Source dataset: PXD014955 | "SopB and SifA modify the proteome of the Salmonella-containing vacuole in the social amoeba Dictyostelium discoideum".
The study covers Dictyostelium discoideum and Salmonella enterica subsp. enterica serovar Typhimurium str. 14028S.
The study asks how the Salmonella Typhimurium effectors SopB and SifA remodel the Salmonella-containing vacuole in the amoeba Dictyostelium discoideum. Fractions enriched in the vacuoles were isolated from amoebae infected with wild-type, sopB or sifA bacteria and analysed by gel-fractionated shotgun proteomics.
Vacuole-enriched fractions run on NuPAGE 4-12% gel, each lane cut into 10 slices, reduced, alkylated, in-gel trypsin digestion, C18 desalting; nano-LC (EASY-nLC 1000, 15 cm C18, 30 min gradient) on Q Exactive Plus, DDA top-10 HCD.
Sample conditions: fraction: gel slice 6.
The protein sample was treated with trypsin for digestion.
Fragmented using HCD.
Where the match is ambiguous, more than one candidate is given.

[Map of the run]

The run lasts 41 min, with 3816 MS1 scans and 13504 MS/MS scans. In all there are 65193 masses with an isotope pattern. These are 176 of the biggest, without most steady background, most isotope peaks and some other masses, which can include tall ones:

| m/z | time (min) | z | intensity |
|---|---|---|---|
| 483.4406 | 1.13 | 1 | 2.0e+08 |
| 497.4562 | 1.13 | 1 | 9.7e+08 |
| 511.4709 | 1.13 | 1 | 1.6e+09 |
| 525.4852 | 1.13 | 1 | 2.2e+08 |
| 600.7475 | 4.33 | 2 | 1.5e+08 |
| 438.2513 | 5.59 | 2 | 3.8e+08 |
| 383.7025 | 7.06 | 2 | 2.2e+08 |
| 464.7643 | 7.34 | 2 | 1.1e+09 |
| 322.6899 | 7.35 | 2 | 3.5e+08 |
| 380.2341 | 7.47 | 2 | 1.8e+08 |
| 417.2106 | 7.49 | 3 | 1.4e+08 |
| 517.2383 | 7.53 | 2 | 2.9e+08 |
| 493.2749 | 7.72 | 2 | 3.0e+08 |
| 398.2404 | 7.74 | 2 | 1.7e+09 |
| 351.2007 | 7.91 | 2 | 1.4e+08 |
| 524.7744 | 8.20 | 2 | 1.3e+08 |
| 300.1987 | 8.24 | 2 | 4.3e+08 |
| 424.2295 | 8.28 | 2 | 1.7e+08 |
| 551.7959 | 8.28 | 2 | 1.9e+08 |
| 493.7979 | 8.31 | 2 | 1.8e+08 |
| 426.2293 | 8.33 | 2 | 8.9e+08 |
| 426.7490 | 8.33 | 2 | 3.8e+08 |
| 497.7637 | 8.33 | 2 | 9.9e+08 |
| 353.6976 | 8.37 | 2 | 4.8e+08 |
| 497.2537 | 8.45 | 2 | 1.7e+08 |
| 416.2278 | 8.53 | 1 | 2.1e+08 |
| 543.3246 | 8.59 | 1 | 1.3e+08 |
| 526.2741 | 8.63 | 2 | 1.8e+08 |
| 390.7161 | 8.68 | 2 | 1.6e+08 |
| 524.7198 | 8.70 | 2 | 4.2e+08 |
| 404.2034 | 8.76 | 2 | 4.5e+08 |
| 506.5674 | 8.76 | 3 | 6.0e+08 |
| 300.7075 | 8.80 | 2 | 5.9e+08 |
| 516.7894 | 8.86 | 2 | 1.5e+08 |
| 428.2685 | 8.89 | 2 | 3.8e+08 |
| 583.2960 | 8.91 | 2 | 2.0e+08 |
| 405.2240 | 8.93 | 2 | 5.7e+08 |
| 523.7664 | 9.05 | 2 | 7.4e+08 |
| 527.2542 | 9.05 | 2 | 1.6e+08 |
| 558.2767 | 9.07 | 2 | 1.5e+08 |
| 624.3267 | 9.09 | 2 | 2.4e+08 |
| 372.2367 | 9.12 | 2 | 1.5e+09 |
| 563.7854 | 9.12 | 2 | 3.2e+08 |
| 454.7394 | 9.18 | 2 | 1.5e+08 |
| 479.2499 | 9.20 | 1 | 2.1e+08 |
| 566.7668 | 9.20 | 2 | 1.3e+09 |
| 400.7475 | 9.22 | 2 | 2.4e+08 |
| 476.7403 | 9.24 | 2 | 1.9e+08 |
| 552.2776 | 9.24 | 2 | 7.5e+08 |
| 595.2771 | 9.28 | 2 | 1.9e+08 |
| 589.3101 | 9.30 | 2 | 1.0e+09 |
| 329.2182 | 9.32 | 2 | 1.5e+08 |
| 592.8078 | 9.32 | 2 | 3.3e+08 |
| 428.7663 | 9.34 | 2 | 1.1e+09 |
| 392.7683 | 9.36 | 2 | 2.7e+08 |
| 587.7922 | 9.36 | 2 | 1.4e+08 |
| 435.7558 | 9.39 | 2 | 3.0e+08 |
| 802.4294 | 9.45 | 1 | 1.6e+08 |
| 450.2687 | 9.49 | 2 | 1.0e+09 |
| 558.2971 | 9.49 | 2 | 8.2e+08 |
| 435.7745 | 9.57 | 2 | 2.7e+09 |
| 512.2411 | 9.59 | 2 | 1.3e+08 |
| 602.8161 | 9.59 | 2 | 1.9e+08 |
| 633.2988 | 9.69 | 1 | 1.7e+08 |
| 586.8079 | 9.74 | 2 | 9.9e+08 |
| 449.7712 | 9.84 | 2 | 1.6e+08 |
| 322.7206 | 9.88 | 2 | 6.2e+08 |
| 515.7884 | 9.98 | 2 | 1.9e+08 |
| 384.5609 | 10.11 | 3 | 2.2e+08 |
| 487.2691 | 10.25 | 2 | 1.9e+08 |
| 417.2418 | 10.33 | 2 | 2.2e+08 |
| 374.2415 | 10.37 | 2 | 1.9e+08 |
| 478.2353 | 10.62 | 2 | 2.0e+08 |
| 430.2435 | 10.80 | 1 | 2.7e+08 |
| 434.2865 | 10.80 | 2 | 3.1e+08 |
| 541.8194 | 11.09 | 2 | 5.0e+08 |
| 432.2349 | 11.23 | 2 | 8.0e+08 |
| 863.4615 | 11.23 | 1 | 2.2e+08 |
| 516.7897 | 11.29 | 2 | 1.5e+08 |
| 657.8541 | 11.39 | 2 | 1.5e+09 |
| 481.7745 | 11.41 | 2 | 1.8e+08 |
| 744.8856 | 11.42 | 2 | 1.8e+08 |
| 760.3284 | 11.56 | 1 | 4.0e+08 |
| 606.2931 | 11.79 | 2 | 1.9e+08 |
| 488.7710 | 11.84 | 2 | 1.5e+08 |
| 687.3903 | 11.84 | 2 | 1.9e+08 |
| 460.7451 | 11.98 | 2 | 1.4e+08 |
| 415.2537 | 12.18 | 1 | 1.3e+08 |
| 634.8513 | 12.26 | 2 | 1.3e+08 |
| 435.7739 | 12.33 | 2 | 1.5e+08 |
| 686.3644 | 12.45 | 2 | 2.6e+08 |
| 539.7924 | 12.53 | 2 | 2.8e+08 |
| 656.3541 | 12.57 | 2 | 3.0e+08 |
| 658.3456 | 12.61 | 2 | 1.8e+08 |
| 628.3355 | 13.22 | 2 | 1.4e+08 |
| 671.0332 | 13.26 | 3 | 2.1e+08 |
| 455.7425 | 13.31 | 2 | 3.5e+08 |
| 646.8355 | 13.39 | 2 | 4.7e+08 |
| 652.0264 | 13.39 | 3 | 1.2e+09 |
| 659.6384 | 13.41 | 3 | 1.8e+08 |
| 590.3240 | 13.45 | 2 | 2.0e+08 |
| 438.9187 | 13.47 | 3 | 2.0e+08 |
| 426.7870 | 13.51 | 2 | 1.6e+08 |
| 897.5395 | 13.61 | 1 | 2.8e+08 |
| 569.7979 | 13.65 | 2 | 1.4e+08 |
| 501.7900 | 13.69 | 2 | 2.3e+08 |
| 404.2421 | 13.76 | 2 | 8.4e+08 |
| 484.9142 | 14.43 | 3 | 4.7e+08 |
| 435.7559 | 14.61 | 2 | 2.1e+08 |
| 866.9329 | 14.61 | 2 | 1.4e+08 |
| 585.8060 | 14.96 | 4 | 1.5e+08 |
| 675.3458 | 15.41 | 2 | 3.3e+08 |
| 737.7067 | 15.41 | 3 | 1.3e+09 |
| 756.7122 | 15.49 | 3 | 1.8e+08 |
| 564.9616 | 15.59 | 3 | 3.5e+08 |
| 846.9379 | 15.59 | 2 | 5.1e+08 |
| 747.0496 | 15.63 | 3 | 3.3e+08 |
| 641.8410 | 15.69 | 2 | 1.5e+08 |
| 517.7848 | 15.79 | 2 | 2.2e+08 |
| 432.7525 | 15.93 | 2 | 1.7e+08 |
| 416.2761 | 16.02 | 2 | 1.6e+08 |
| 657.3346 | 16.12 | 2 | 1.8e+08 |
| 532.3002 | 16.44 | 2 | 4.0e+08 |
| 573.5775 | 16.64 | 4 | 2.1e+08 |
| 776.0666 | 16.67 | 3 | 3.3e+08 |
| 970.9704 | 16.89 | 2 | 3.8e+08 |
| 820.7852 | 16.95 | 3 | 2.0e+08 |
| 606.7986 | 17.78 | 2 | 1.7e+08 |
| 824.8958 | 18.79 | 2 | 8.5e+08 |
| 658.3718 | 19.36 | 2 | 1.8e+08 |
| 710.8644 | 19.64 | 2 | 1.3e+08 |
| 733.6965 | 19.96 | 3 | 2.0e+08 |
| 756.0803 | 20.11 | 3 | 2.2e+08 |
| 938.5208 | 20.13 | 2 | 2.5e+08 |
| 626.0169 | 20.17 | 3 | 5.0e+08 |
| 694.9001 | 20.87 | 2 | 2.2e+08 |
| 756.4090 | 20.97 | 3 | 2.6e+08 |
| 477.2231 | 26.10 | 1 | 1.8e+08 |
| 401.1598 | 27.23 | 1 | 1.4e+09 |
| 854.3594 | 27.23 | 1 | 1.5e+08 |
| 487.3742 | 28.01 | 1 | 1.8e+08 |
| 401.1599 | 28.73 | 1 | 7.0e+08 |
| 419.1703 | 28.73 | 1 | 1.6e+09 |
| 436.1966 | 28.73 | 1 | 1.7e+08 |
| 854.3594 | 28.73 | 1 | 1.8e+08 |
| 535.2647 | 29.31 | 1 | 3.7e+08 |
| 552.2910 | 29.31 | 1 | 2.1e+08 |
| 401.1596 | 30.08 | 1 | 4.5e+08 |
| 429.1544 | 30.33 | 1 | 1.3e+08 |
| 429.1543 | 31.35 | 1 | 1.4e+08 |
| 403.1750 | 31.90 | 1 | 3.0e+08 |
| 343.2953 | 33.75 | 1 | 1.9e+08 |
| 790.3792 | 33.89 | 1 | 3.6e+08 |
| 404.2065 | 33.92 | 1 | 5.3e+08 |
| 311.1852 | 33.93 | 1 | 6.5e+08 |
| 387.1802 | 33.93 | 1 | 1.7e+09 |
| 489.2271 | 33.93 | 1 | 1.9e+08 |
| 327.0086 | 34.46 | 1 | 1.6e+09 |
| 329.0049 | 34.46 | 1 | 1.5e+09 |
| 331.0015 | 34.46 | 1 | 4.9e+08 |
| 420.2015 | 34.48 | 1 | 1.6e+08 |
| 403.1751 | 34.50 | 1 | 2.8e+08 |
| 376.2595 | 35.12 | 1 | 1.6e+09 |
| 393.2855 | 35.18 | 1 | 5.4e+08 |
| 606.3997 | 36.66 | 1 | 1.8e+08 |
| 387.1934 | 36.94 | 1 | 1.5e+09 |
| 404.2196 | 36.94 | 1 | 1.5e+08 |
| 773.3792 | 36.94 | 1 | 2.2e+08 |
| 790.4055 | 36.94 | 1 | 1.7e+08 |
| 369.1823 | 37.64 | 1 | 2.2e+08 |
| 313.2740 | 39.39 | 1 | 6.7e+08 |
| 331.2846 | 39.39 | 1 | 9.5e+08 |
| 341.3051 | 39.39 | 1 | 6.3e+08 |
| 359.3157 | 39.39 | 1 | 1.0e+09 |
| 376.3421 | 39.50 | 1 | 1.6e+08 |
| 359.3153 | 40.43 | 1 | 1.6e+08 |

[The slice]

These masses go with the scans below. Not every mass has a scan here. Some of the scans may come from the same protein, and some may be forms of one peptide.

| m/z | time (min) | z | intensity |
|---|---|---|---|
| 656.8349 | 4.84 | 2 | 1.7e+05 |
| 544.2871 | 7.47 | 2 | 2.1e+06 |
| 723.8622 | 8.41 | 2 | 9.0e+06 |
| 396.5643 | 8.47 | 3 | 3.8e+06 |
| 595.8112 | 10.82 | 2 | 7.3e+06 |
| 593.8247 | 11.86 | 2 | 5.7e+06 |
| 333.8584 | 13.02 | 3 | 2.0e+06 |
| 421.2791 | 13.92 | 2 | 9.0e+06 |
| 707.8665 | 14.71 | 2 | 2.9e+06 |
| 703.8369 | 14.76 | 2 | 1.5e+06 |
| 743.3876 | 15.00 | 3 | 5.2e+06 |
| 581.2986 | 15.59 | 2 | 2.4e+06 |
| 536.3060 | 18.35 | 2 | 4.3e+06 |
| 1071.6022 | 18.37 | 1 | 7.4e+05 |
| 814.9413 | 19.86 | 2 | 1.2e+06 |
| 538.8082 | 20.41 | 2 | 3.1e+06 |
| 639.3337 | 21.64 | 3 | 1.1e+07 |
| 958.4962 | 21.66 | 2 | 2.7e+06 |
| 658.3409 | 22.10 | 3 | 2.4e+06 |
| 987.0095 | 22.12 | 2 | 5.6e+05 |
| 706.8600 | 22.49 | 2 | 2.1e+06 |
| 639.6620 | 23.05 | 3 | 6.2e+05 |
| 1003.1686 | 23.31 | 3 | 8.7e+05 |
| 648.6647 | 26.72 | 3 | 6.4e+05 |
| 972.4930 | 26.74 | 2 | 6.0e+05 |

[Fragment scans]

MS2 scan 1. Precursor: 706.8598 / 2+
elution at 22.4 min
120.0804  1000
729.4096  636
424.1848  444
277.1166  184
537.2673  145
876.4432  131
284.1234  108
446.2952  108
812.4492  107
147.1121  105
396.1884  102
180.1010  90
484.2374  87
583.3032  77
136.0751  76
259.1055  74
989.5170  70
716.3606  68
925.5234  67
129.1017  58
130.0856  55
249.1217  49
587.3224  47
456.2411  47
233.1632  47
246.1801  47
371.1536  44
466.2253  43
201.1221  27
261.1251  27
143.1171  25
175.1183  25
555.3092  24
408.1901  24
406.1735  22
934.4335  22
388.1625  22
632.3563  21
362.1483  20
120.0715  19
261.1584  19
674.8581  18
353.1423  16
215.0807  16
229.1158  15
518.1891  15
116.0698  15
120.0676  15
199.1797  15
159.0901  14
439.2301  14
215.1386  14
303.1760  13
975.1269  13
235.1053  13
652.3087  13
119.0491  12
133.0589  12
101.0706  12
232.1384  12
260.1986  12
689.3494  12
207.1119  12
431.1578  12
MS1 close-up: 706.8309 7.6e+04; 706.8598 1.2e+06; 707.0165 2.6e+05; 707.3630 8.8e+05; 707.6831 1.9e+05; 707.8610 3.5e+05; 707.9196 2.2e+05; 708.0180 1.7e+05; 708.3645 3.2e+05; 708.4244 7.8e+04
Peak annotations: 120.08 = immonium F | 729.41 = y7 | 424.18 = b3 | 277.12 = b2 | 537.27 = b4 | 876.44 = y8 | 284.12 = PGE internal | 446.30 = y4 | 812.45 = y8-CH4SO | 147.11 = y1 | 396.19 = a3 | 484.24 = PGESL internal | 583.30 = PGESLV internal | 259.11 = b2-H2O | 925.52 = y9-CH4SO | 129.10 = y1-H2O | 130.09 = y1-NH3 | 249.12 = a2 | 233.16 = FL-CO internal | 246.18 = y2 | 371.15 = PGES internal | 201.12 = SL internal | 261.13 = LM(+15.99) internal | 408.19 = FLM(+15.99) internal | 406.17 = b3-H2O | 632.36 = y6 | 261.16 = FL internal | 674.86 = p-CH4SO²⁺ | 431.16 = M(+15.99)PGE internal
ID: (+27.99)-TFFLM(+15.99)PGESLVK, probability 0.90
Protein: Major vault protein beta (mvpB, P54659)

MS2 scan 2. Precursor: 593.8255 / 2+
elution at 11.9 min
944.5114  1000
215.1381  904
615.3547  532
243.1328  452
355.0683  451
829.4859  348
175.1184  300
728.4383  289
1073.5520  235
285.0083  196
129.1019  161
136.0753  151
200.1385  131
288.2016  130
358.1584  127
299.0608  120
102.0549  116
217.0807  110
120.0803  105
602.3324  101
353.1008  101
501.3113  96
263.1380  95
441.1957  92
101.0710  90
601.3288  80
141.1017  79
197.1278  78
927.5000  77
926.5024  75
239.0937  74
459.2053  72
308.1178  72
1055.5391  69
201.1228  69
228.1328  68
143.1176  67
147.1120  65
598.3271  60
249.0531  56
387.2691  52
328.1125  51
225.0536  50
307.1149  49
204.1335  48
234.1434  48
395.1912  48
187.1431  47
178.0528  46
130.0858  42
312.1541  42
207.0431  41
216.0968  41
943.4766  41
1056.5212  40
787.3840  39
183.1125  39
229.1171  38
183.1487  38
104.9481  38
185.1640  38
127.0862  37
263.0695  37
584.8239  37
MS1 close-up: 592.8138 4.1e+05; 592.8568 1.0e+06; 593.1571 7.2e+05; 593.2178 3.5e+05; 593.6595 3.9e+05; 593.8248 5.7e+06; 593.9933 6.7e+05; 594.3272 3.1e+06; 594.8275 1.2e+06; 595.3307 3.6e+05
Peak annotations: 944.51 = y8 | 215.14 = a2 | 615.35 = y5 | 243.13 = b2 | 829.49 = y7 | 175.12 = y1 | 728.44 = y6 | 1073.55 = y9 | 200.14 = IN-CO internal | 288.20 = y2 | 358.16 = b3 | 102.05 = immonium E | 217.08 = DT internal | 501.31 = y4 | 441.20 = b4-H2O | 927.50 = y8-H2O 13C | 926.50 = y8-H2O | 459.21 = b4 | 1055.54 = y9-H2O | 228.13 = IN internal | 598.33 = y5-NH3 | 387.27 = y3 | 1056.52 = y9-NH3
ID: LEDTINNVIR, probability 0.99
Protein: Phox domain-containing protein (vps5, Q86IF6)

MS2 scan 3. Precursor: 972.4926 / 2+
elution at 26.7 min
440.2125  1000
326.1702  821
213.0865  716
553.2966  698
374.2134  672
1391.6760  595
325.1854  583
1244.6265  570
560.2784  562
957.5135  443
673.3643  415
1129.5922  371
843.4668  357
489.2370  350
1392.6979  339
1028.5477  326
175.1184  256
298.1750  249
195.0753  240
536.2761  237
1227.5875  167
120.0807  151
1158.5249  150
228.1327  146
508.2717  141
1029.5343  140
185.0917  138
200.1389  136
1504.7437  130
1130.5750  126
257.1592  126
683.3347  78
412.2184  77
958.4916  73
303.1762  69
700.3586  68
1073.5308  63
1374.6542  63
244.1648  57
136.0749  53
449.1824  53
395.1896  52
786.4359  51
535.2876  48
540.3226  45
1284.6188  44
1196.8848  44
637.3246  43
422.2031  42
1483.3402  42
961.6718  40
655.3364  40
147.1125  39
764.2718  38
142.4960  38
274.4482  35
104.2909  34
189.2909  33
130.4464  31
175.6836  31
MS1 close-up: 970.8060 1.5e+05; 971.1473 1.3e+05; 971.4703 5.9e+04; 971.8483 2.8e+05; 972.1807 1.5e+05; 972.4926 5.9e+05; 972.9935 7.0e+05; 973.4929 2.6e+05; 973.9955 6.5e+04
Peak annotations: 440.21 = b4 | 326.17 = b3 | 213.09 = b2 | 553.30 = b5 | 374.21 = y3 | 1391.68 = y13 | 325.19 = PLN internal | 1244.63 = y12 | 560.28 = y5 | 957.51 = y9 | 673.36 = y6 | 1129.59 = y11 | 843.47 = y8 | 489.24 = y4 | 1028.55 = y10 | 175.12 = y1 | 298.18 = a3 | 195.08 = b2-H2O | 536.28 = b5-NH3 | 1227.59 = y12-NH3 | 120.08 = immonium F | 1158.52 = b11 | 228.13 = LN internal | 185.09 = a2 | 200.14 = LN-CO internal | 683.33 = b6-NH3 | 412.22 = a4 | 303.18 = y2 | 700.36 = b6 | 1374.65 = y13-NH3 | 786.44 = y7 | 535.29 = b5-H2O | 422.20 = b4-H2O
ID: (+27.99)-SPLNLFDTANGLIADAQR, probability 0.65; or S(+27.99)PLNLFDTANGLIADAQR, probability 0.20; or anything else, probability 0.15
Too few site-determining ions to place the modification firmly.
Protein: Major vault protein beta (mvpB, P54659)

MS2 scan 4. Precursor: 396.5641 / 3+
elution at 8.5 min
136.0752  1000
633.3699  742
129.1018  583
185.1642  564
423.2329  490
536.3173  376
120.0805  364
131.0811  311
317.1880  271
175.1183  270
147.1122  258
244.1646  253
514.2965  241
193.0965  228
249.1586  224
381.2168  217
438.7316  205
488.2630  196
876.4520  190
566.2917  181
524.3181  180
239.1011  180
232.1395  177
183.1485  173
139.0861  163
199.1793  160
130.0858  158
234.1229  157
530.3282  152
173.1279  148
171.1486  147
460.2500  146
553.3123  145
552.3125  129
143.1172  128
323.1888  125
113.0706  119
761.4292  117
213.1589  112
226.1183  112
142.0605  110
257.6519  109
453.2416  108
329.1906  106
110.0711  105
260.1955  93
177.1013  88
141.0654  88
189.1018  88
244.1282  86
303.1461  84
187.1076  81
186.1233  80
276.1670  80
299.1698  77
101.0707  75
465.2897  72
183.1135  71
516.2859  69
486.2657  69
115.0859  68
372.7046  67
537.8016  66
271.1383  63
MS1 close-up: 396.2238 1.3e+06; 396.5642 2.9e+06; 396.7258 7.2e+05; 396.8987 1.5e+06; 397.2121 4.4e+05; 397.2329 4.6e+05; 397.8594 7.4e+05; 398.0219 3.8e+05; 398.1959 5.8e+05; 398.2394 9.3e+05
Peak annotations: 129.10 = y1-H2O | 185.16 = a2 | 120.08 = immonium F | 147.11 = y1 | 244.16 = y2 | 381.22 = y6²⁺ | 438.73 = y7²⁺ | 488.26 = y8²⁺ | 876.45 = y7 | 130.09 = y1-NH3 | 761.43 = y6 | 213.16 = b2 | 101.07 = immonium Q | 486.27 = y4 | 372.70 = y6-NH3²⁺ | 537.80 = y9²⁺
ID: LVVDKFNQPK, probability 0.99
Protein: Major vault protein beta (mvpB, P54659)

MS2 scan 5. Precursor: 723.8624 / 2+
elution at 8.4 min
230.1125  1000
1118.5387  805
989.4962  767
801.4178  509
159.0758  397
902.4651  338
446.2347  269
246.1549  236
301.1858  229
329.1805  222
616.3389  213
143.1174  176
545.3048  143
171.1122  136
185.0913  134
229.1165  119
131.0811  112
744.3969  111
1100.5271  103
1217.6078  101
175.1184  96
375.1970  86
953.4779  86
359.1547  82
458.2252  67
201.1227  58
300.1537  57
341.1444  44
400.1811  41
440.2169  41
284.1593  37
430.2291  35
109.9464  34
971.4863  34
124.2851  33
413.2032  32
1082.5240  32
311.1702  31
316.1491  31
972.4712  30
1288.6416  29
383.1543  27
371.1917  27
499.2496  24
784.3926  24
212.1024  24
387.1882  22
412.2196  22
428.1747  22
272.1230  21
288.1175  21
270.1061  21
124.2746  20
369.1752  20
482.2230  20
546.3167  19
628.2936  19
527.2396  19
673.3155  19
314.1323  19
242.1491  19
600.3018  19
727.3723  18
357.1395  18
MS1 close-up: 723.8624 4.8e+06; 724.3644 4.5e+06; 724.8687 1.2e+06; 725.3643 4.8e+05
Peak annotations: 230.11 = b3 | 1118.54 = y11 | 989.50 = y10 | 801.42 = y8 | 159.08 = b2 | 902.47 = y9 | 446.23 = y4 | 246.15 = y2 | 301.19 = a4 | 329.18 = b4 | 616.34 = y6 | 143.12 = AV-CO internal | 545.30 = y5 | 171.11 = AV internal | 229.12 = VE internal | 131.08 = a2 | 744.40 = y7 | 1100.53 = y11-H2O | 1217.61 = y12 | 175.12 = y1 | 375.20 = y3 | 458.23 = b5 | 201.12 = VE-CO internal | 300.15 = AVE internal | 440.22 = b5-H2O | 430.23 = a5 | 971.49 = y10-H2O | 311.17 = b4-H2O | 316.15 = VES internal | 972.47 = y10-NH3 | 1288.64 = y13 | 371.19 = AAVE internal | 784.39 = y8-NH3 | 212.10 = b3-H2O | 387.19 = AVES internal | 272.12 = AEA internal | 628.29 = b7-H2O | 527.24 = b6-H2O | 242.15 = AAV internal | 600.30 = y12-H2O²⁺ | 727.37 = y7-NH3
ID: SAAVESTGQAVAEAR, probability 0.99
Protein: Major vault protein beta (mvpB, P54659)

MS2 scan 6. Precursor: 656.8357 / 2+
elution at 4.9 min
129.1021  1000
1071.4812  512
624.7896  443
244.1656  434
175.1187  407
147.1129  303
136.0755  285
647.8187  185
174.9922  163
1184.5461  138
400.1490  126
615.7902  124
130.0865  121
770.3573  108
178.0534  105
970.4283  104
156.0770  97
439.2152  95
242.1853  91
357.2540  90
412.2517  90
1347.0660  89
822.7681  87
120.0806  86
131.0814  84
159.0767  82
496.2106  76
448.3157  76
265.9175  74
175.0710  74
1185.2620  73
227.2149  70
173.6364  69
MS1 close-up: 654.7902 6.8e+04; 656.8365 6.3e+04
Peak annotations: 129.10 = y1-H2O | 1071.48 = y9 | 147.11 = y1 | 136.08 = immonium Y | 647.82 = p-H2O²⁺ | 1184.55 = y10 | 130.09 = y1-NH3 | 770.36 = y6 | 970.43 = y8 | 439.22 = y3 | 242.19 = b2
ID: KLTEATTEYEK, probability 0.95
Protein: Phox domain-containing protein (vps5, Q86IF6)

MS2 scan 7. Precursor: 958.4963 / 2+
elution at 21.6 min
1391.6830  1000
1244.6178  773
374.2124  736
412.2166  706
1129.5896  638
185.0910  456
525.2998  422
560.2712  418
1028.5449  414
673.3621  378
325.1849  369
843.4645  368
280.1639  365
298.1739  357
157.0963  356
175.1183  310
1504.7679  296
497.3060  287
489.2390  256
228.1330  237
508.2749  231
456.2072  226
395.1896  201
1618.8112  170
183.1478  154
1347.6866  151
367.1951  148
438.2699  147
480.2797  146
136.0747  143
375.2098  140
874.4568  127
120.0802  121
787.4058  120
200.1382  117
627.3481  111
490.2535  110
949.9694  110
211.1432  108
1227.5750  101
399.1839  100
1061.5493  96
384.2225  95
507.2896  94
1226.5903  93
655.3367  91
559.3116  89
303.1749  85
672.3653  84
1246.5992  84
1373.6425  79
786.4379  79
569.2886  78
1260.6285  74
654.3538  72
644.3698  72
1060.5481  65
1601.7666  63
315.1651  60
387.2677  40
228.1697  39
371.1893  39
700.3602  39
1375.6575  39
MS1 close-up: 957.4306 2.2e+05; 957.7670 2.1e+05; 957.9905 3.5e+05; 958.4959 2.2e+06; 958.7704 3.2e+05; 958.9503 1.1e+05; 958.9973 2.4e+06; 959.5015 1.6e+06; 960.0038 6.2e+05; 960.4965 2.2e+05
Peak annotations: 1391.68 = y13 | 1244.62 = y12 | 374.21 = y3 | 412.22 = b4 | 1129.59 = y11 | 185.09 = b2 | 525.30 = b5 | 560.27 = y5 | 1028.54 = y10 | 673.36 = y6 | 325.18 = PLN internal | 843.46 = y8 | 280.16 = b3-H2O | 298.17 = b3 | 157.10 = a2 | 175.12 = y1 | 1504.77 = y14 | 497.31 = a5 | 489.24 = y4 | 228.13 = LN internal | 508.27 = b5-NH3 | 395.19 = b4-NH3 | 1618.81 = y15 | 183.15 = PL-CO internal | 438.27 = PLNL internal | 120.08 = immonium F | 200.14 = LN-CO internal | 949.97 = p-NH3²⁺ | 211.14 = PL internal | 384.22 = a4 | 507.29 = b5-H2O | 1226.59 = b12-NH3 | 655.34 = b6-NH3 | 303.17 = y2 | 672.37 = b6 | 786.44 = y7 | 654.35 = b6-H2O | 644.37 = a6 | 371.19 = IADA internal | 700.36 = PLNLFD internal
ID: SPLNLFDTANGLIADAQR, probability 0.99
Protein: Major vault protein beta (mvpB, P54659)

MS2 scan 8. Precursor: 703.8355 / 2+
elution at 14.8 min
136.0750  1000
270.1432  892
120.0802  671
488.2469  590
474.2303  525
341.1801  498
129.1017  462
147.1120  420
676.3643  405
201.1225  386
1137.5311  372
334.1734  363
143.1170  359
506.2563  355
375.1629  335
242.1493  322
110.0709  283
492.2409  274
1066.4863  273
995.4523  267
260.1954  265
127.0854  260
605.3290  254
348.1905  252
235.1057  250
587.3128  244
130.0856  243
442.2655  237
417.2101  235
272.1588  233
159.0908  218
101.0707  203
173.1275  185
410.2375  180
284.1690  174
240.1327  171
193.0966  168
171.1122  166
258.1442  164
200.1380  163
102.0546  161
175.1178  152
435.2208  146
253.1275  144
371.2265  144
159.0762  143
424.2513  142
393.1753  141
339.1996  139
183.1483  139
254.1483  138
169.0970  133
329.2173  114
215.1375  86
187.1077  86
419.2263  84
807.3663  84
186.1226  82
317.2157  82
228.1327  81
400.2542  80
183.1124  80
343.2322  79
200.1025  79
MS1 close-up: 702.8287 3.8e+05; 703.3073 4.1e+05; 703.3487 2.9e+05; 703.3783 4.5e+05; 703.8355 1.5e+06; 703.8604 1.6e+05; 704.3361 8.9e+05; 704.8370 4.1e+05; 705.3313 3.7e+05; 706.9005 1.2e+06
Peak annotations: 270.14 = b3 | 120.08 = immonium F | 341.18 = b4 | 129.10 = y1-H2O | 147.11 = y1 | 1137.53 = y10 | 242.15 = a3 | 110.07 = immonium H | 1066.49 = y9 | 995.45 = y8 | 130.09 = y1-NH3 | 284.17 = y2 | 807.37 = y6
ID: (+27.99)-AAVAASTFDNFHK, probability 0.85; or anything else, probability 0.15
Protein: Major vault protein beta (mvpB, P54659)

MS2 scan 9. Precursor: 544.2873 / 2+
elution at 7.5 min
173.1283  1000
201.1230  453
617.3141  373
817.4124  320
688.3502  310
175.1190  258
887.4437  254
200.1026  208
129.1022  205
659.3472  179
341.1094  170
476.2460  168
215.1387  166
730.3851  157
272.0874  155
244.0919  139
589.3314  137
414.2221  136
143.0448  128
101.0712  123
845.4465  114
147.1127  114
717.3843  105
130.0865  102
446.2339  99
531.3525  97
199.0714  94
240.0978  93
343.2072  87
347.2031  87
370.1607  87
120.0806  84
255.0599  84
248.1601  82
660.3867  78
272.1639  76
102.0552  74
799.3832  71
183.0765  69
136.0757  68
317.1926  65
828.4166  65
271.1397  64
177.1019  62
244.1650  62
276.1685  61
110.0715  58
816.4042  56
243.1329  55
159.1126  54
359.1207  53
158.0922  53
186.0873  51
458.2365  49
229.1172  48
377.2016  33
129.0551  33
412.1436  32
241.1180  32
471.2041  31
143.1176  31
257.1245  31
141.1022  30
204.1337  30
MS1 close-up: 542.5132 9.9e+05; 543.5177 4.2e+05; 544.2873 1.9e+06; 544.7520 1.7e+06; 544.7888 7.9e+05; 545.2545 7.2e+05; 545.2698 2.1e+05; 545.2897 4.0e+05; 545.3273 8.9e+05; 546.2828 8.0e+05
Peak annotations: 173.13 = a2 | 201.12 = b2 | 617.31 = y5 | 688.35 = y6 | 887.44 = y8 | 129.10 = y1-H2O | 101.07 = immonium Q | 147.11 = y1 | 130.09 = y1-NH3 | 370.16 = PE(+14.02)E internal | 248.16 = y2 | 272.16 = b3 | 102.06 = immonium E | 799.38 = y7-NH3 | 271.14 = AQA internal | 244.17 = a3 | 816.40 = y7 | 377.20 = y3 | 471.20 = PE(+14.02)ET internal
ID: SIAQAPE(+14.02)ETK, probability 0.80; or SIAQAPEE(+14.02)TK, probability 0.10
Too few site-determining ions to place the modification firmly.
Protein: Major vault protein beta (mvpB, P54659)

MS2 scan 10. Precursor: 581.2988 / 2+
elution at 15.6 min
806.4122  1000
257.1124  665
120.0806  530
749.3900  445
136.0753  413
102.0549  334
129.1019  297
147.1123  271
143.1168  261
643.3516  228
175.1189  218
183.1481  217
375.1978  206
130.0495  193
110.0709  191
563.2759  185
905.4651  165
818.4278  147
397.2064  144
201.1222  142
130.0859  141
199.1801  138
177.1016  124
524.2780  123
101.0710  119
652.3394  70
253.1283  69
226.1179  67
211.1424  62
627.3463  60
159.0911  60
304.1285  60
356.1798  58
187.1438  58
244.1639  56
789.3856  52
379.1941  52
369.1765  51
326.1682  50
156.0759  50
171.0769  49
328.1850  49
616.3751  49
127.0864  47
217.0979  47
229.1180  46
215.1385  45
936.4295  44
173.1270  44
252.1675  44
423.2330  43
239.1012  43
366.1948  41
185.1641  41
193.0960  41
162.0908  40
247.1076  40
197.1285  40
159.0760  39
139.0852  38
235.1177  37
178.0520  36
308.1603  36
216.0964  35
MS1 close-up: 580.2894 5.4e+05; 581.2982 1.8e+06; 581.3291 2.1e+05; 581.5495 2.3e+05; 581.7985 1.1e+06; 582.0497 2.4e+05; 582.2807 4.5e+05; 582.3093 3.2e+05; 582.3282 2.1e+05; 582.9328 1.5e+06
Peak annotations: 806.41 = y7 | 257.11 = b2 | 120.08 = immonium F | 749.39 = y6 | 102.05 = immonium E | 175.12 = y1 | 375.20 = y6²⁺ | 524.28 = y4 | 101.07 = immonium Q | 652.34 = y5 | 226.12 = PQ internal | 356.18 = b3 | 789.39 = y7-NH3 | 328.19 = a3 | 229.12 = a2 | 423.23 = y3 | 239.10 = b2-H2O | 366.19 = y6-H2O²⁺
ID: (+27.99)-VEVGPQTFTR, probability 0.85; or anything else, probability 0.15
Protein: Major vault protein beta (mvpB, P54659) (or a close relative)

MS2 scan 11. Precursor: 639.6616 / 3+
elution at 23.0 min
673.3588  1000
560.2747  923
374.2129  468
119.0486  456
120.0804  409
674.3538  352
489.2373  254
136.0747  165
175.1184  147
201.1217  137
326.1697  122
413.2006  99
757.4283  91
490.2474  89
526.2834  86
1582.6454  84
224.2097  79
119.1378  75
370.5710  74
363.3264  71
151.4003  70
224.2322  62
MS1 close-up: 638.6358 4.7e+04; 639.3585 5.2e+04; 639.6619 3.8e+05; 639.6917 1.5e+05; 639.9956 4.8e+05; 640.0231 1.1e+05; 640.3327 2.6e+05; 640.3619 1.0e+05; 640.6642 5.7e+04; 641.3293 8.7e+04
Relative to scan 7, this peptide measures about 0.98 Da heavier. Shared peaks include scan 7's y1, y3, y4 and y5. Moved by the same mass: scan 7's b4 to 413.20, b5 to 526.28.
Peak annotations: 560.27 = y5 | 374.21 = y3 | 120.08 = immonium F | 489.24 = y4 | 175.12 = y1 | 326.17 = PLN(+0.98) internal | 413.20 = b4 | 526.28 = b5
ID: SPLN(+0.98)LFDTANGLIADAQR, probability 0.80; or anything else, probability 0.20
Protein: Major vault protein beta (mvpB, P54659), if the peptide is right

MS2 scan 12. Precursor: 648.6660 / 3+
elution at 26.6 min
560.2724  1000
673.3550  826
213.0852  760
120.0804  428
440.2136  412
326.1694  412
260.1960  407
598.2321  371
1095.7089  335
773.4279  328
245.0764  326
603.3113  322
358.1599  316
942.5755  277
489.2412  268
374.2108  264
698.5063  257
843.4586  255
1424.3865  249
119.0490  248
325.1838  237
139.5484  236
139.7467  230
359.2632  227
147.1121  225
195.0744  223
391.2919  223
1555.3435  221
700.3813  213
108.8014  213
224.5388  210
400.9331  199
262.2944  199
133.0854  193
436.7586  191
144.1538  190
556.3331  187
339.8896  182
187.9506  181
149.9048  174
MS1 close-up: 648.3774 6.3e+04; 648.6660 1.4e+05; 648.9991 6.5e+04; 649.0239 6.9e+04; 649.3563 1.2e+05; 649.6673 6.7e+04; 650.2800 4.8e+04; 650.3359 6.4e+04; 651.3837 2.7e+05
Peak annotations: 560.27 = y5 | 673.36 = y6 | 213.09 = b2 | 120.08 = immonium F | 440.21 = b4 | 326.17 = b3 | 489.24 = y4 | 374.21 = y3 | 843.46 = y8 | 325.18 = PLN internal | 195.07 = b2-H2O
ID: (+27.99)-SPLNLFDTANGLIADAQR, probability 0.40; or anything else, probability 0.60
Protein: Major vault protein beta (mvpB, P54659), if the peptide is right

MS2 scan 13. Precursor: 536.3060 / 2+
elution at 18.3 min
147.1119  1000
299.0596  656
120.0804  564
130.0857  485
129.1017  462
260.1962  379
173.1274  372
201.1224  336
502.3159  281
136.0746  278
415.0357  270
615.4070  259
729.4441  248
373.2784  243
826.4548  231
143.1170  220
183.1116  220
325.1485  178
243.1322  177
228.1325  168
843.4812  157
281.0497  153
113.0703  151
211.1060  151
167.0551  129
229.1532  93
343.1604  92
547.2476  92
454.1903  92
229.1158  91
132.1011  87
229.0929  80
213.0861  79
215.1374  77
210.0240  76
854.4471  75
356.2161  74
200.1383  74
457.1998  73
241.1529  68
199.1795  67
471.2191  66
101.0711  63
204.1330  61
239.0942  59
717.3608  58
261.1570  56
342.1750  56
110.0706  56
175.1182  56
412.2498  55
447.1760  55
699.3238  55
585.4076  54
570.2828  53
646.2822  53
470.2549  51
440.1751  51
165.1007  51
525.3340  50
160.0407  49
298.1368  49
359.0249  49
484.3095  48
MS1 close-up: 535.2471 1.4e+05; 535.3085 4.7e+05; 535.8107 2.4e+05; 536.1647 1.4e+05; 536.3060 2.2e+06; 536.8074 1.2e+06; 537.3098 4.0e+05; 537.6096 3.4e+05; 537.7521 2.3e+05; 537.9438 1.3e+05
Peak annotations: 147.11 = y1 | 130.09 = y1-NH3 | 129.10 = y1-H2O | 260.20 = y2 | 201.12 = a2 | 502.32 = y4 | 615.41 = y5 | 729.44 = y6 | 373.28 = y3 | 826.45 = y7-NH3 | 325.15 = b3-H2O | 243.13 = LE internal | 228.13 = LN internal | 843.48 = y7 | 211.11 = b2-H2O | 343.16 = b3 | 229.12 = b2 | 229.09 = NN internal | 215.14 = LE-CO internal | 356.22 = y6-H2O²⁺ | 200.14 = LN-CO internal | 457.20 = b4 | 471.22 = NNLE internal | 342.18 = LNN internal | 699.32 = b6 | 570.28 = b5 | 470.25 = NLEL internal | 440.18 = b4-NH3 | 484.31 = y4-H2O
ID: (+27.99)-SLNNLELIK, probability 0.85; or S(+27.99)LNNLELIK, probability 0.05
Too few site-determining ions to place the modification firmly.
Protein: Major vault protein beta (mvpB, P54659)

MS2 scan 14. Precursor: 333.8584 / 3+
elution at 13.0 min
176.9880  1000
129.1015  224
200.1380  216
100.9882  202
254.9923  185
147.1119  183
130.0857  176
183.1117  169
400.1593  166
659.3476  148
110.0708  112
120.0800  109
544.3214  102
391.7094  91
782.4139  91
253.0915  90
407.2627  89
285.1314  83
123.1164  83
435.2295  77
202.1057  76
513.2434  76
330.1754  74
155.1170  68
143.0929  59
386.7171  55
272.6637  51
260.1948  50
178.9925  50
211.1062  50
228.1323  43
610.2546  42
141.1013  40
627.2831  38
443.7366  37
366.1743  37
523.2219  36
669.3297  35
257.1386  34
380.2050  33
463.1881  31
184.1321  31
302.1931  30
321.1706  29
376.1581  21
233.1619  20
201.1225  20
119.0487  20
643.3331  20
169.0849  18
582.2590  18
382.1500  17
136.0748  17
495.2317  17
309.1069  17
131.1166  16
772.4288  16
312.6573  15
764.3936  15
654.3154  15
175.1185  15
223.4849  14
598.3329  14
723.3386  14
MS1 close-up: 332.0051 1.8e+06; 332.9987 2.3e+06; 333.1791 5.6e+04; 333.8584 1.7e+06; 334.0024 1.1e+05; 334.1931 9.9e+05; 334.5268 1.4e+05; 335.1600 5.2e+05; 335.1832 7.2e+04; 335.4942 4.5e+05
Peak annotations: 129.10 = y1-H2O | 200.14 = a2 | 147.11 = y1 | 130.09 = y1-NH3 | 400.16 = DHF internal | 659.35 = y5 | 110.07 = immonium H | 120.08 = immonium F | 544.32 = y4 | 407.26 = y3 | 435.23 = y7-NH3²⁺ | 513.24 = LDHF internal | 330.18 = y5²⁺ | 386.72 = y6²⁺ | 272.66 = y4²⁺ | 260.19 = y2 | 211.11 = b2-NH3 | 228.13 = b2 | 443.74 = y7²⁺ | 366.17 = LDH internal | 321.17 = y5-H2O²⁺ | 772.43 = y6 | 723.34 = b6-NH3
ID: LNLDHFLK, probability 0.99
Protein: Phox domain-containing protein (vps5, Q86IF6)

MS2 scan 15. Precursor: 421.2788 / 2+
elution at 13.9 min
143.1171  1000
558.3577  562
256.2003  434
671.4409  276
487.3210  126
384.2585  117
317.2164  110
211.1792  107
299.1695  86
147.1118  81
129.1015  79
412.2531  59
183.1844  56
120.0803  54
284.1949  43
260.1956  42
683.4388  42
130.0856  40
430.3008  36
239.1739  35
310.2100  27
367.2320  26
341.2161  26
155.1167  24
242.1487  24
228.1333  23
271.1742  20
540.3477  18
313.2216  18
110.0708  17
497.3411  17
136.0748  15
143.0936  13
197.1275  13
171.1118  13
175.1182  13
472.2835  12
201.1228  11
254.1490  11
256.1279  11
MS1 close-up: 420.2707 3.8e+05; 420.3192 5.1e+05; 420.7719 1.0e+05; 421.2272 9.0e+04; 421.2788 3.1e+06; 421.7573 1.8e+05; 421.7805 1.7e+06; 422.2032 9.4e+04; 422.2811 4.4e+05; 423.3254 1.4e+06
Peak annotations: 143.12 = a1 | 558.36 = y6 | 256.20 = a2 | 671.44 = y7 | 487.32 = y5 | 384.26 = a4 | 317.22 = y3 | 299.17 = AGLG internal | 147.11 = y1 | 129.10 = y1-H2O | 412.25 = b4 | 284.19 = b2 | 260.20 = y2 | 130.09 = y1-NH3 | 430.30 = y4 | 341.22 = GLGL internal | 242.15 = LAG internal | 228.13 = GLG internal | 171.11 = b1
ID: (+57.02)-LLAGLGLK, probability 0.85; or anything else, probability 0.15
Protein: Major vault protein beta (mvpB, P54659)

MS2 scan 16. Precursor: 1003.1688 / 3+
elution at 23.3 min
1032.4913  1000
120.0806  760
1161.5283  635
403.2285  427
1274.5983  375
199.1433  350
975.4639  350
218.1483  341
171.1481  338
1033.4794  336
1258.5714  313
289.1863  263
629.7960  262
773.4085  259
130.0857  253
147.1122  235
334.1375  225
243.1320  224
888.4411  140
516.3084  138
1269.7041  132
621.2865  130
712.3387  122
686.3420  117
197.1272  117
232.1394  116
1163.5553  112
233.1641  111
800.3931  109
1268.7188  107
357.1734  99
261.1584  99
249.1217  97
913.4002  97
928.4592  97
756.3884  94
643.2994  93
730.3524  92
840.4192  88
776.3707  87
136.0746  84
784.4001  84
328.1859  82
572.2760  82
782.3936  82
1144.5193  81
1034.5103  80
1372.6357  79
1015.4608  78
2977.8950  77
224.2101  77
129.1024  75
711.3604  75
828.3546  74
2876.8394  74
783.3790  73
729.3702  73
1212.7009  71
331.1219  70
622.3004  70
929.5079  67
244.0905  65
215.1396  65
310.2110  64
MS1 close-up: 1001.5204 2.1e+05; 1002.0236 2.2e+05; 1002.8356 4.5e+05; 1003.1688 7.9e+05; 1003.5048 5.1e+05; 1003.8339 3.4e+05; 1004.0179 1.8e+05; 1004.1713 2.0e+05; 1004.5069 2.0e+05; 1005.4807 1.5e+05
Peak annotations: 1032.49 = y10 | 120.08 = immonium F | 1161.53 = y11 | 403.23 = y4 | 1274.60 = y12 | 199.14 = b2 | 975.46 = y9 | 218.15 = y2 | 171.15 = a2 | 1258.57 = b12 | 289.19 = y3 | 773.41 = y7 | 130.09 = y1-NH3 | 147.11 = y1 | 243.13 = EI internal | 888.44 = y8 | 516.31 = y5 | 712.34 = b7-NH3 | 197.13 = LT-H2O internal | 233.16 = FL-CO internal | 800.39 = b8 | 357.17 = NEI internal | 261.16 = FL internal | 249.12 = TF internal | 928.46 = b9 | 756.39 = y7-NH3 | 328.19 = b3 | 572.28 = y11-H2O²⁺ | 782.39 = b8-H2O | 1144.52 = y11-NH3 | 1015.46 = y10-NH3 | 129.10 = y1-H2O | 711.36 = b7-H2O | 783.38 = b8-NH3 | 729.37 = b7 | 331.12 = ESN internal | 244.09 = NE internal | 215.14 = LT internal
ID: VVESNSLAQSNEILTFLEGSDEQLNAAK at M+1, probability 0.99
Protein: Phox domain-containing protein (vps5, Q86IF6)

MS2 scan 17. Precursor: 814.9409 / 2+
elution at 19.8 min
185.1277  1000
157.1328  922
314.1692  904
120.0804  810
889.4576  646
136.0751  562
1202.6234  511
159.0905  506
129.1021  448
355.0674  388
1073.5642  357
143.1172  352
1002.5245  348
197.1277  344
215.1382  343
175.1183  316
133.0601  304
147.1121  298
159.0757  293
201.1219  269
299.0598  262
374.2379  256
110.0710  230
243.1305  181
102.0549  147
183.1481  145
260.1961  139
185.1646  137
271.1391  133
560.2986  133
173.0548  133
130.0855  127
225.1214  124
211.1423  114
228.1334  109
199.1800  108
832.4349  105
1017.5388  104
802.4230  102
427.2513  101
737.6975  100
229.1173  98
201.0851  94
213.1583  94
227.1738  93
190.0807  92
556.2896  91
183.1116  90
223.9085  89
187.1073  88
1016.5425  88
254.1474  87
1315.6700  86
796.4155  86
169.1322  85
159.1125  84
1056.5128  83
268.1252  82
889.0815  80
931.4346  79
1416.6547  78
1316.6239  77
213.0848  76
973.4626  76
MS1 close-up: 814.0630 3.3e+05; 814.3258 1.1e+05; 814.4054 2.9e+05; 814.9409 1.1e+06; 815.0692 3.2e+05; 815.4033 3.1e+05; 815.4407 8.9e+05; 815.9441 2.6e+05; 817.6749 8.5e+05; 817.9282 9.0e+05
Peak annotations: 185.13 = b2 | 157.13 = a2 | 314.17 = b3 | 889.46 = y7 | 1202.62 = y10 | 129.10 = y1-H2O | 1073.56 = y9 | 1002.52 = y8 | 147.11 = y1 | 374.24 = y3 | 102.05 = immonium E | 260.20 = y2 | 560.30 = y4 | 130.09 = y1-NH3 | 802.42 = y6 | 427.25 = b4 | 556.29 = b5
ID: AIEIEALSEIE(+57.02)NLK, probability 0.75; or anything else, probability 0.25
Protein: Major vault protein beta (mvpB, P54659), if the peptide is right

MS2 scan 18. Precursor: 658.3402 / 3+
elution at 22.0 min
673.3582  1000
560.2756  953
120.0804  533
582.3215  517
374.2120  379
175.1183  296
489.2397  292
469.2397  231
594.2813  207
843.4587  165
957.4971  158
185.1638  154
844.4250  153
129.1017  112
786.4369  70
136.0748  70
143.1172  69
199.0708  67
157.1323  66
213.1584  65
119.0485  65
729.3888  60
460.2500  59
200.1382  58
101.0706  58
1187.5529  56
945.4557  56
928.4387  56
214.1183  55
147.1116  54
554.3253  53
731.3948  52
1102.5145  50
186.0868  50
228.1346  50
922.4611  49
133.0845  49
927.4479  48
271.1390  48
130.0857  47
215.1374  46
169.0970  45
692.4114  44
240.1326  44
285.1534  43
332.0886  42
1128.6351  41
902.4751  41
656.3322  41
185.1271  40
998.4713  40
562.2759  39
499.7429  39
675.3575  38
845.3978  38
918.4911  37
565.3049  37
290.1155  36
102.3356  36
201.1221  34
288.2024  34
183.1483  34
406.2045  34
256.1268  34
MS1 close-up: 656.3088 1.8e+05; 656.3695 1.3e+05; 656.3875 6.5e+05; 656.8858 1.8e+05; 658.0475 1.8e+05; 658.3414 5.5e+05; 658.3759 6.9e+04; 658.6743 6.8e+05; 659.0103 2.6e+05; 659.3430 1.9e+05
Against scan 7, the neutral mass is about 57.02 Da heavier. Shared peaks include scan 7's y1, y3, y4, y5, y6, y7 and y8. Moved by the same mass: scan 7's b4 to 469.24, b5 to 582.32, b6 to 729.39.
Peak annotations: 673.36 = y6 | 560.28 = y5 | 120.08 = immonium F | 582.32 = b5 | 374.21 = y3 | 175.12 = y1 | 489.24 = y4 | 469.24 = b4 | 843.46 = y8 | 957.50 = y9 | 844.43 = b7 | 786.44 = y7 | 157.13 = IA-CO internal | 729.39 = b6 | 200.14 = LN-CO internal | 101.07 = immonium Q | 1187.55 = b11 | 945.46 = b8 | 928.44 = b8-NH3 | 214.12 = a2 | 554.33 = a5 | 186.09 = AN internal | 228.13 = LN internal | 927.45 = b8-H2O | 285.15 = NGL internal | 656.33 = y6-NH3 | 185.13 = IA internal | 998.47 = b9-H2O | 565.30 = y11²⁺
ID: (+57.02)-SPLNLFDTANGLIADAQR, probability 0.75; or anything else, probability 0.25
Protein: Major vault protein beta (mvpB, P54659), if the peptide is right

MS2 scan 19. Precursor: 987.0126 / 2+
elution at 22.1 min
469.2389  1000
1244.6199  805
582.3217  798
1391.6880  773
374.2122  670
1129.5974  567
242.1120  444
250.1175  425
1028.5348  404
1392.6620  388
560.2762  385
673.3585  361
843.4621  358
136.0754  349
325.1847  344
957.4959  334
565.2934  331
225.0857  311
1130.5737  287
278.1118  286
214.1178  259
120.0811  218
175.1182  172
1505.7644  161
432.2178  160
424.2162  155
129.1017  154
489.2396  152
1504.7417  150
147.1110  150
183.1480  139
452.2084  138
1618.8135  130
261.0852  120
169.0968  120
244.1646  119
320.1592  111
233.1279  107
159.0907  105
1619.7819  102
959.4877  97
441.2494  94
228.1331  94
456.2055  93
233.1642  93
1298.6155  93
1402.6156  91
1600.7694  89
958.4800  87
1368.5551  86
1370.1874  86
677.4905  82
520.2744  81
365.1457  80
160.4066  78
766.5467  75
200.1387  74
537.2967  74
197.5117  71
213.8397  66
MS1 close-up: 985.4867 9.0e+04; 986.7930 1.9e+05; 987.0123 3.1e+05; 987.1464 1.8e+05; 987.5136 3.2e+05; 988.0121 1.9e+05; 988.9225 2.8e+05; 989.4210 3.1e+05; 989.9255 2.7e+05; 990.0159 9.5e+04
Peak annotations: 469.24 = b4 | 1244.62 = y12 | 582.32 = b5 | 1391.69 = y13 | 374.21 = y3 | 1129.60 = y11 | 242.11 = b2 | 1028.53 = y10 | 560.28 = y5 | 673.36 = y6 | 843.46 = y8 | 325.18 = PLN internal | 957.50 = y9 | 565.29 = y11²⁺ | 214.12 = a2 | 120.08 = immonium F | 175.12 = y1 | 489.24 = y4 | 452.21 = b4-NH3 | 1618.81 = y15 | 228.13 = LN internal | 200.14 = LN-CO internal
ID: (+57.02)-SPLNLFDTANGLIADAQR, probability 0.25; or anything else, probability 0.75
Protein: Major vault protein beta (mvpB, P54659), if the peptide is right

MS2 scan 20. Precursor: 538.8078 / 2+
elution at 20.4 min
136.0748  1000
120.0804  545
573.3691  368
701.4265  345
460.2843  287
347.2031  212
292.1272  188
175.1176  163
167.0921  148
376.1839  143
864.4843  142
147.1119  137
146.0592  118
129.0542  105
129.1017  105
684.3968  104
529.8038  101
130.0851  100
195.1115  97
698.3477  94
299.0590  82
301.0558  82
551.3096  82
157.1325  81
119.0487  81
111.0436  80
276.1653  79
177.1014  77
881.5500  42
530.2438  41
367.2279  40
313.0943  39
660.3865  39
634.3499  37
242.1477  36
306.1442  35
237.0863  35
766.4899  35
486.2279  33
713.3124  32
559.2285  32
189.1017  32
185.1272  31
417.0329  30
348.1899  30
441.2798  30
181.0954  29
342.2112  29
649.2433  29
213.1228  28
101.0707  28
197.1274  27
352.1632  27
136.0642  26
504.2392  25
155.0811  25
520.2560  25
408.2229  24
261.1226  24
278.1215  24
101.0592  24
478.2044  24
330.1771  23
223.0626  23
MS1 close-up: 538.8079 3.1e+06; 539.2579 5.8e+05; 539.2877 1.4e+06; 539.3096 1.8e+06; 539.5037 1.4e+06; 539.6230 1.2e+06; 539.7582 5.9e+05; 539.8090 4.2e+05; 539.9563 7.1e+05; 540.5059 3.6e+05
Peak annotations: 136.07 = immonium Y | 573.37 = y5 | 701.43 = y6 | 460.28 = y4 | 347.20 = y3 | 292.13 = YQ internal | 175.12 = y1 | 376.18 = b3 | 864.48 = y7 | 684.40 = y6-NH3 | 529.80 = p-H2O²⁺ | 195.11 = b2-H2O | 276.17 = y2 | 242.15 = QL internal | 486.23 = b4-H2O | 185.13 = a2 | 348.19 = a3 | 342.21 = y6-H2O²⁺ | 213.12 = b2 | 101.07 = immonium Q | 504.24 = b4 | 330.18 = y3-NH3
ID: (+27.99)-IAYQLLATR, probability 0.90
Protein: Major vault protein beta (mvpB, P54659)

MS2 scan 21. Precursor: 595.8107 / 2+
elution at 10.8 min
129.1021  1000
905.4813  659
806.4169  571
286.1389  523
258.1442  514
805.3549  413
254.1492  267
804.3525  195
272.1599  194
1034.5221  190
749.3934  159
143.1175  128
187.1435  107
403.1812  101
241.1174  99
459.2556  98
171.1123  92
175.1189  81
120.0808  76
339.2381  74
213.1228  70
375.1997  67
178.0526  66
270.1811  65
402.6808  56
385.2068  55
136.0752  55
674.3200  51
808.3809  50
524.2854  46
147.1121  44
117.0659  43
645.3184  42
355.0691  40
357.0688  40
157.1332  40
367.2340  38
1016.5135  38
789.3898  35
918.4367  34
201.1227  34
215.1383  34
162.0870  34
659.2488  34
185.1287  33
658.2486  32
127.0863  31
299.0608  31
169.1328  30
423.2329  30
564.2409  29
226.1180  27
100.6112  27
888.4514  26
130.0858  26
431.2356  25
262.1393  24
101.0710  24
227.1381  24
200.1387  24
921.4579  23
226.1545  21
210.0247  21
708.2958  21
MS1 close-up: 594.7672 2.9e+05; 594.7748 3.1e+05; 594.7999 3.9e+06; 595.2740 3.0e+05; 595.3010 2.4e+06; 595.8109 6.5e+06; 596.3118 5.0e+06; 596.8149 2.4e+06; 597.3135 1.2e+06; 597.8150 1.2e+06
Relative to scan 10, this peptide measures about 29.02 Da heavier. Recurring here: that scan's y1, y3, y4, y6, y6²⁺ and y7. Shifted by that mass: that scan's b2 to 286.14, b3 to 385.21.
Peak annotations: 129.10 = a1 | 905.48 = y8 | 806.42 = y7 | 286.14 = b2 | 258.14 = a2 | 254.15 = VGP internal | 1034.52 = y9 | 749.39 = y6 | 175.12 = y1 | 120.08 = immonium F | 375.20 = y6²⁺ | 385.21 = b3 | 524.29 = y4 | 1016.51 = b9 | 789.39 = y7-NH3 | 423.23 = y3 | 226.12 = PQ internal | 888.45 = y8-NH3 | 101.07 = immonium Q
ID: (+57.02)-VEVGPQTFTR, probability 0.80; or anything else, probability 0.20
Protein: Major vault protein beta (mvpB, P54659) (or a close relative), if the peptide is right

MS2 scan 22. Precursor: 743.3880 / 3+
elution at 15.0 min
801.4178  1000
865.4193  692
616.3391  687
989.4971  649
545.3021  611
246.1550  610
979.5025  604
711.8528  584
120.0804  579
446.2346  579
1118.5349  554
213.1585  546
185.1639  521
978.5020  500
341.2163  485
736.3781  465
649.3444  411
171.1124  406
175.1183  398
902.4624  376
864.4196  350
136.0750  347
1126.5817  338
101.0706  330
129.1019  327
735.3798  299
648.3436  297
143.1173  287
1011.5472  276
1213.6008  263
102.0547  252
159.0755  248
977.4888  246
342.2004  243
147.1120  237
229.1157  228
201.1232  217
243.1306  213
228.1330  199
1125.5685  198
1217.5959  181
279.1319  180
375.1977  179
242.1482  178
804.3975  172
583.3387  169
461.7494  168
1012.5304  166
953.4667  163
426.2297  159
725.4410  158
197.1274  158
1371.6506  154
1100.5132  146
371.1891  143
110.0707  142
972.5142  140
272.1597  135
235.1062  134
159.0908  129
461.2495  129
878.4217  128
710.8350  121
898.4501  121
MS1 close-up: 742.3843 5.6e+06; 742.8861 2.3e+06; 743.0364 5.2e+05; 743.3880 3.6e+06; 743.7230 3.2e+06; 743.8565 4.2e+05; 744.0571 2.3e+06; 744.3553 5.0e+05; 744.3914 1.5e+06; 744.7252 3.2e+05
Compared with scan 5, this peptide measures about 781.43 Da heavier. Shared peaks include that scan's y4, y5, y6, y8, y9, y10, y11 and y12. Moved by the same mass: that scan's b3 to 1011.55 (b10 here).
Peak annotations: 801.42 = y8 | 616.34 = y6 | 989.50 = y10 | 545.30 = y5 | 246.16 = y2 | 446.23 = y4 | 1118.53 = y11 | 213.16 = b2 | 185.16 = a2 | 341.22 = b3 | 175.12 = y1 | 902.46 = y9 | 101.07 = immonium Q | 1011.55 = b10 | 102.05 = immonium E | 1217.60 = y12 | 375.20 = y3 | 242.15 = AAV internal | 583.34 = b5 | 371.19 = QLQ(+0.98) internal
ID: LVQLQ(+0.98)AQSAAVESTGQAVAEAR, probability 0.60; or LVQ(+0.98)LQAQSAAVESTGQAVAEAR, probability 0.30; or LVQLQAQ(+0.98)SAAVESTGQAVAEAR, probability 0.05
Too few site-determining ions to place the modification firmly.
Protein: Major vault protein beta (mvpB, P54659)

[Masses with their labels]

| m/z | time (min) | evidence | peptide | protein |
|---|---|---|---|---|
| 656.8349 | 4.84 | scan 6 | KLTEATTEYEK | vps5 |
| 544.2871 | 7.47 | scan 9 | SIAQAPE(+14.02)ETK (site uncertain) | mvpB |
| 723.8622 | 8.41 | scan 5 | SAAVESTGQAVAEAR | mvpB |
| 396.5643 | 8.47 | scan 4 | LVVDKFNQPK | mvpB |
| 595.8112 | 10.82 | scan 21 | (+57.02)-VEVGPQTFTR (uncertain) | mvpB (or a close relative), if the peptide is right |
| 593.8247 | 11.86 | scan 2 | LEDTINNVIR | vps5 |
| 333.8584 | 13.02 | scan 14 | LNLDHFLK | vps5 |
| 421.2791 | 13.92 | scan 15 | (+57.02)-LLAGLGLK | mvpB |
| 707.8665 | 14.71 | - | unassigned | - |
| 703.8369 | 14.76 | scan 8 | (+27.99)-AAVAASTFDNFHK | mvpB |
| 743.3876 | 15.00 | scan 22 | LVQLQ(+0.98)AQSAAVESTGQAVAEAR (site uncertain) | mvpB |
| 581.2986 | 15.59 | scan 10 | (+27.99)-VEVGPQTFTR | mvpB (or a close relative) |
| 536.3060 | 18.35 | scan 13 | (+27.99)-SLNNLELIK (site uncertain) | mvpB |
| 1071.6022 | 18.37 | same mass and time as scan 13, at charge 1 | (+27.99)-SLNNLELIK (site uncertain) | mvpB |
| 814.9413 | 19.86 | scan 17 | AIEIEALSEIE(+57.02)NLK (uncertain) | mvpB, if the peptide is right |
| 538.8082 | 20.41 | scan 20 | (+27.99)-IAYQLLATR | mvpB |
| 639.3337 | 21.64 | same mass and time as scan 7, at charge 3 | SPLNLFDTANGLIADAQR | mvpB |
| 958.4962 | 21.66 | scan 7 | SPLNLFDTANGLIADAQR | mvpB |
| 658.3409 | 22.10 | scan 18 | (+57.02)-SPLNLFDTANGLIADAQR (uncertain) | mvpB, if the peptide is right |
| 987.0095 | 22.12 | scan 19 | (+57.02)-SPLNLFDTANGLIADAQR (only a guess) | mvpB, if the peptide is right |
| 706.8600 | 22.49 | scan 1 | (+27.99)-TFFLM(+15.99)PGESLVK | mvpB |
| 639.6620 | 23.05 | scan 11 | SPLN(+0.98)LFDTANGLIADAQR (uncertain) | mvpB, if the peptide is right |
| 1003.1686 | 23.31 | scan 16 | VVESNSLAQSNEILTFLEGSDEQLNAAK at M+1 | vps5 |
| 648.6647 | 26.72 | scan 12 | (+27.99)-SPLNLFDTANGLIADAQR (only a guess) | mvpB, if the peptide is right |
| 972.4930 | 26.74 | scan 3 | (+27.99)-SPLNLFDTANGLIADAQR (site uncertain) | mvpB |

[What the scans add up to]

- Scans 1, 3, 4, 5, 7, 8, 9, 10, 13, 15, 20 and 22: 11 peptides of Major vault protein beta (mvpB, P54659). These scans cover residues 31-40, 77-86, 233-241, 316-327, 578-590, 692-713, 761-769, 795-804, 807-814 and 823-840 of its 846 residues. 1 of the peptides could also come from a close relative. Scans 11, 12, 17, 18, 19 and 21 may belong here too.
- Scans 2, 6, 14 and 16: 4 peptides of Phox domain-containing protein (vps5, Q86IF6). These scans cover residues 237-264, 334-343, 465-475 and 505-512 of its 545 residues.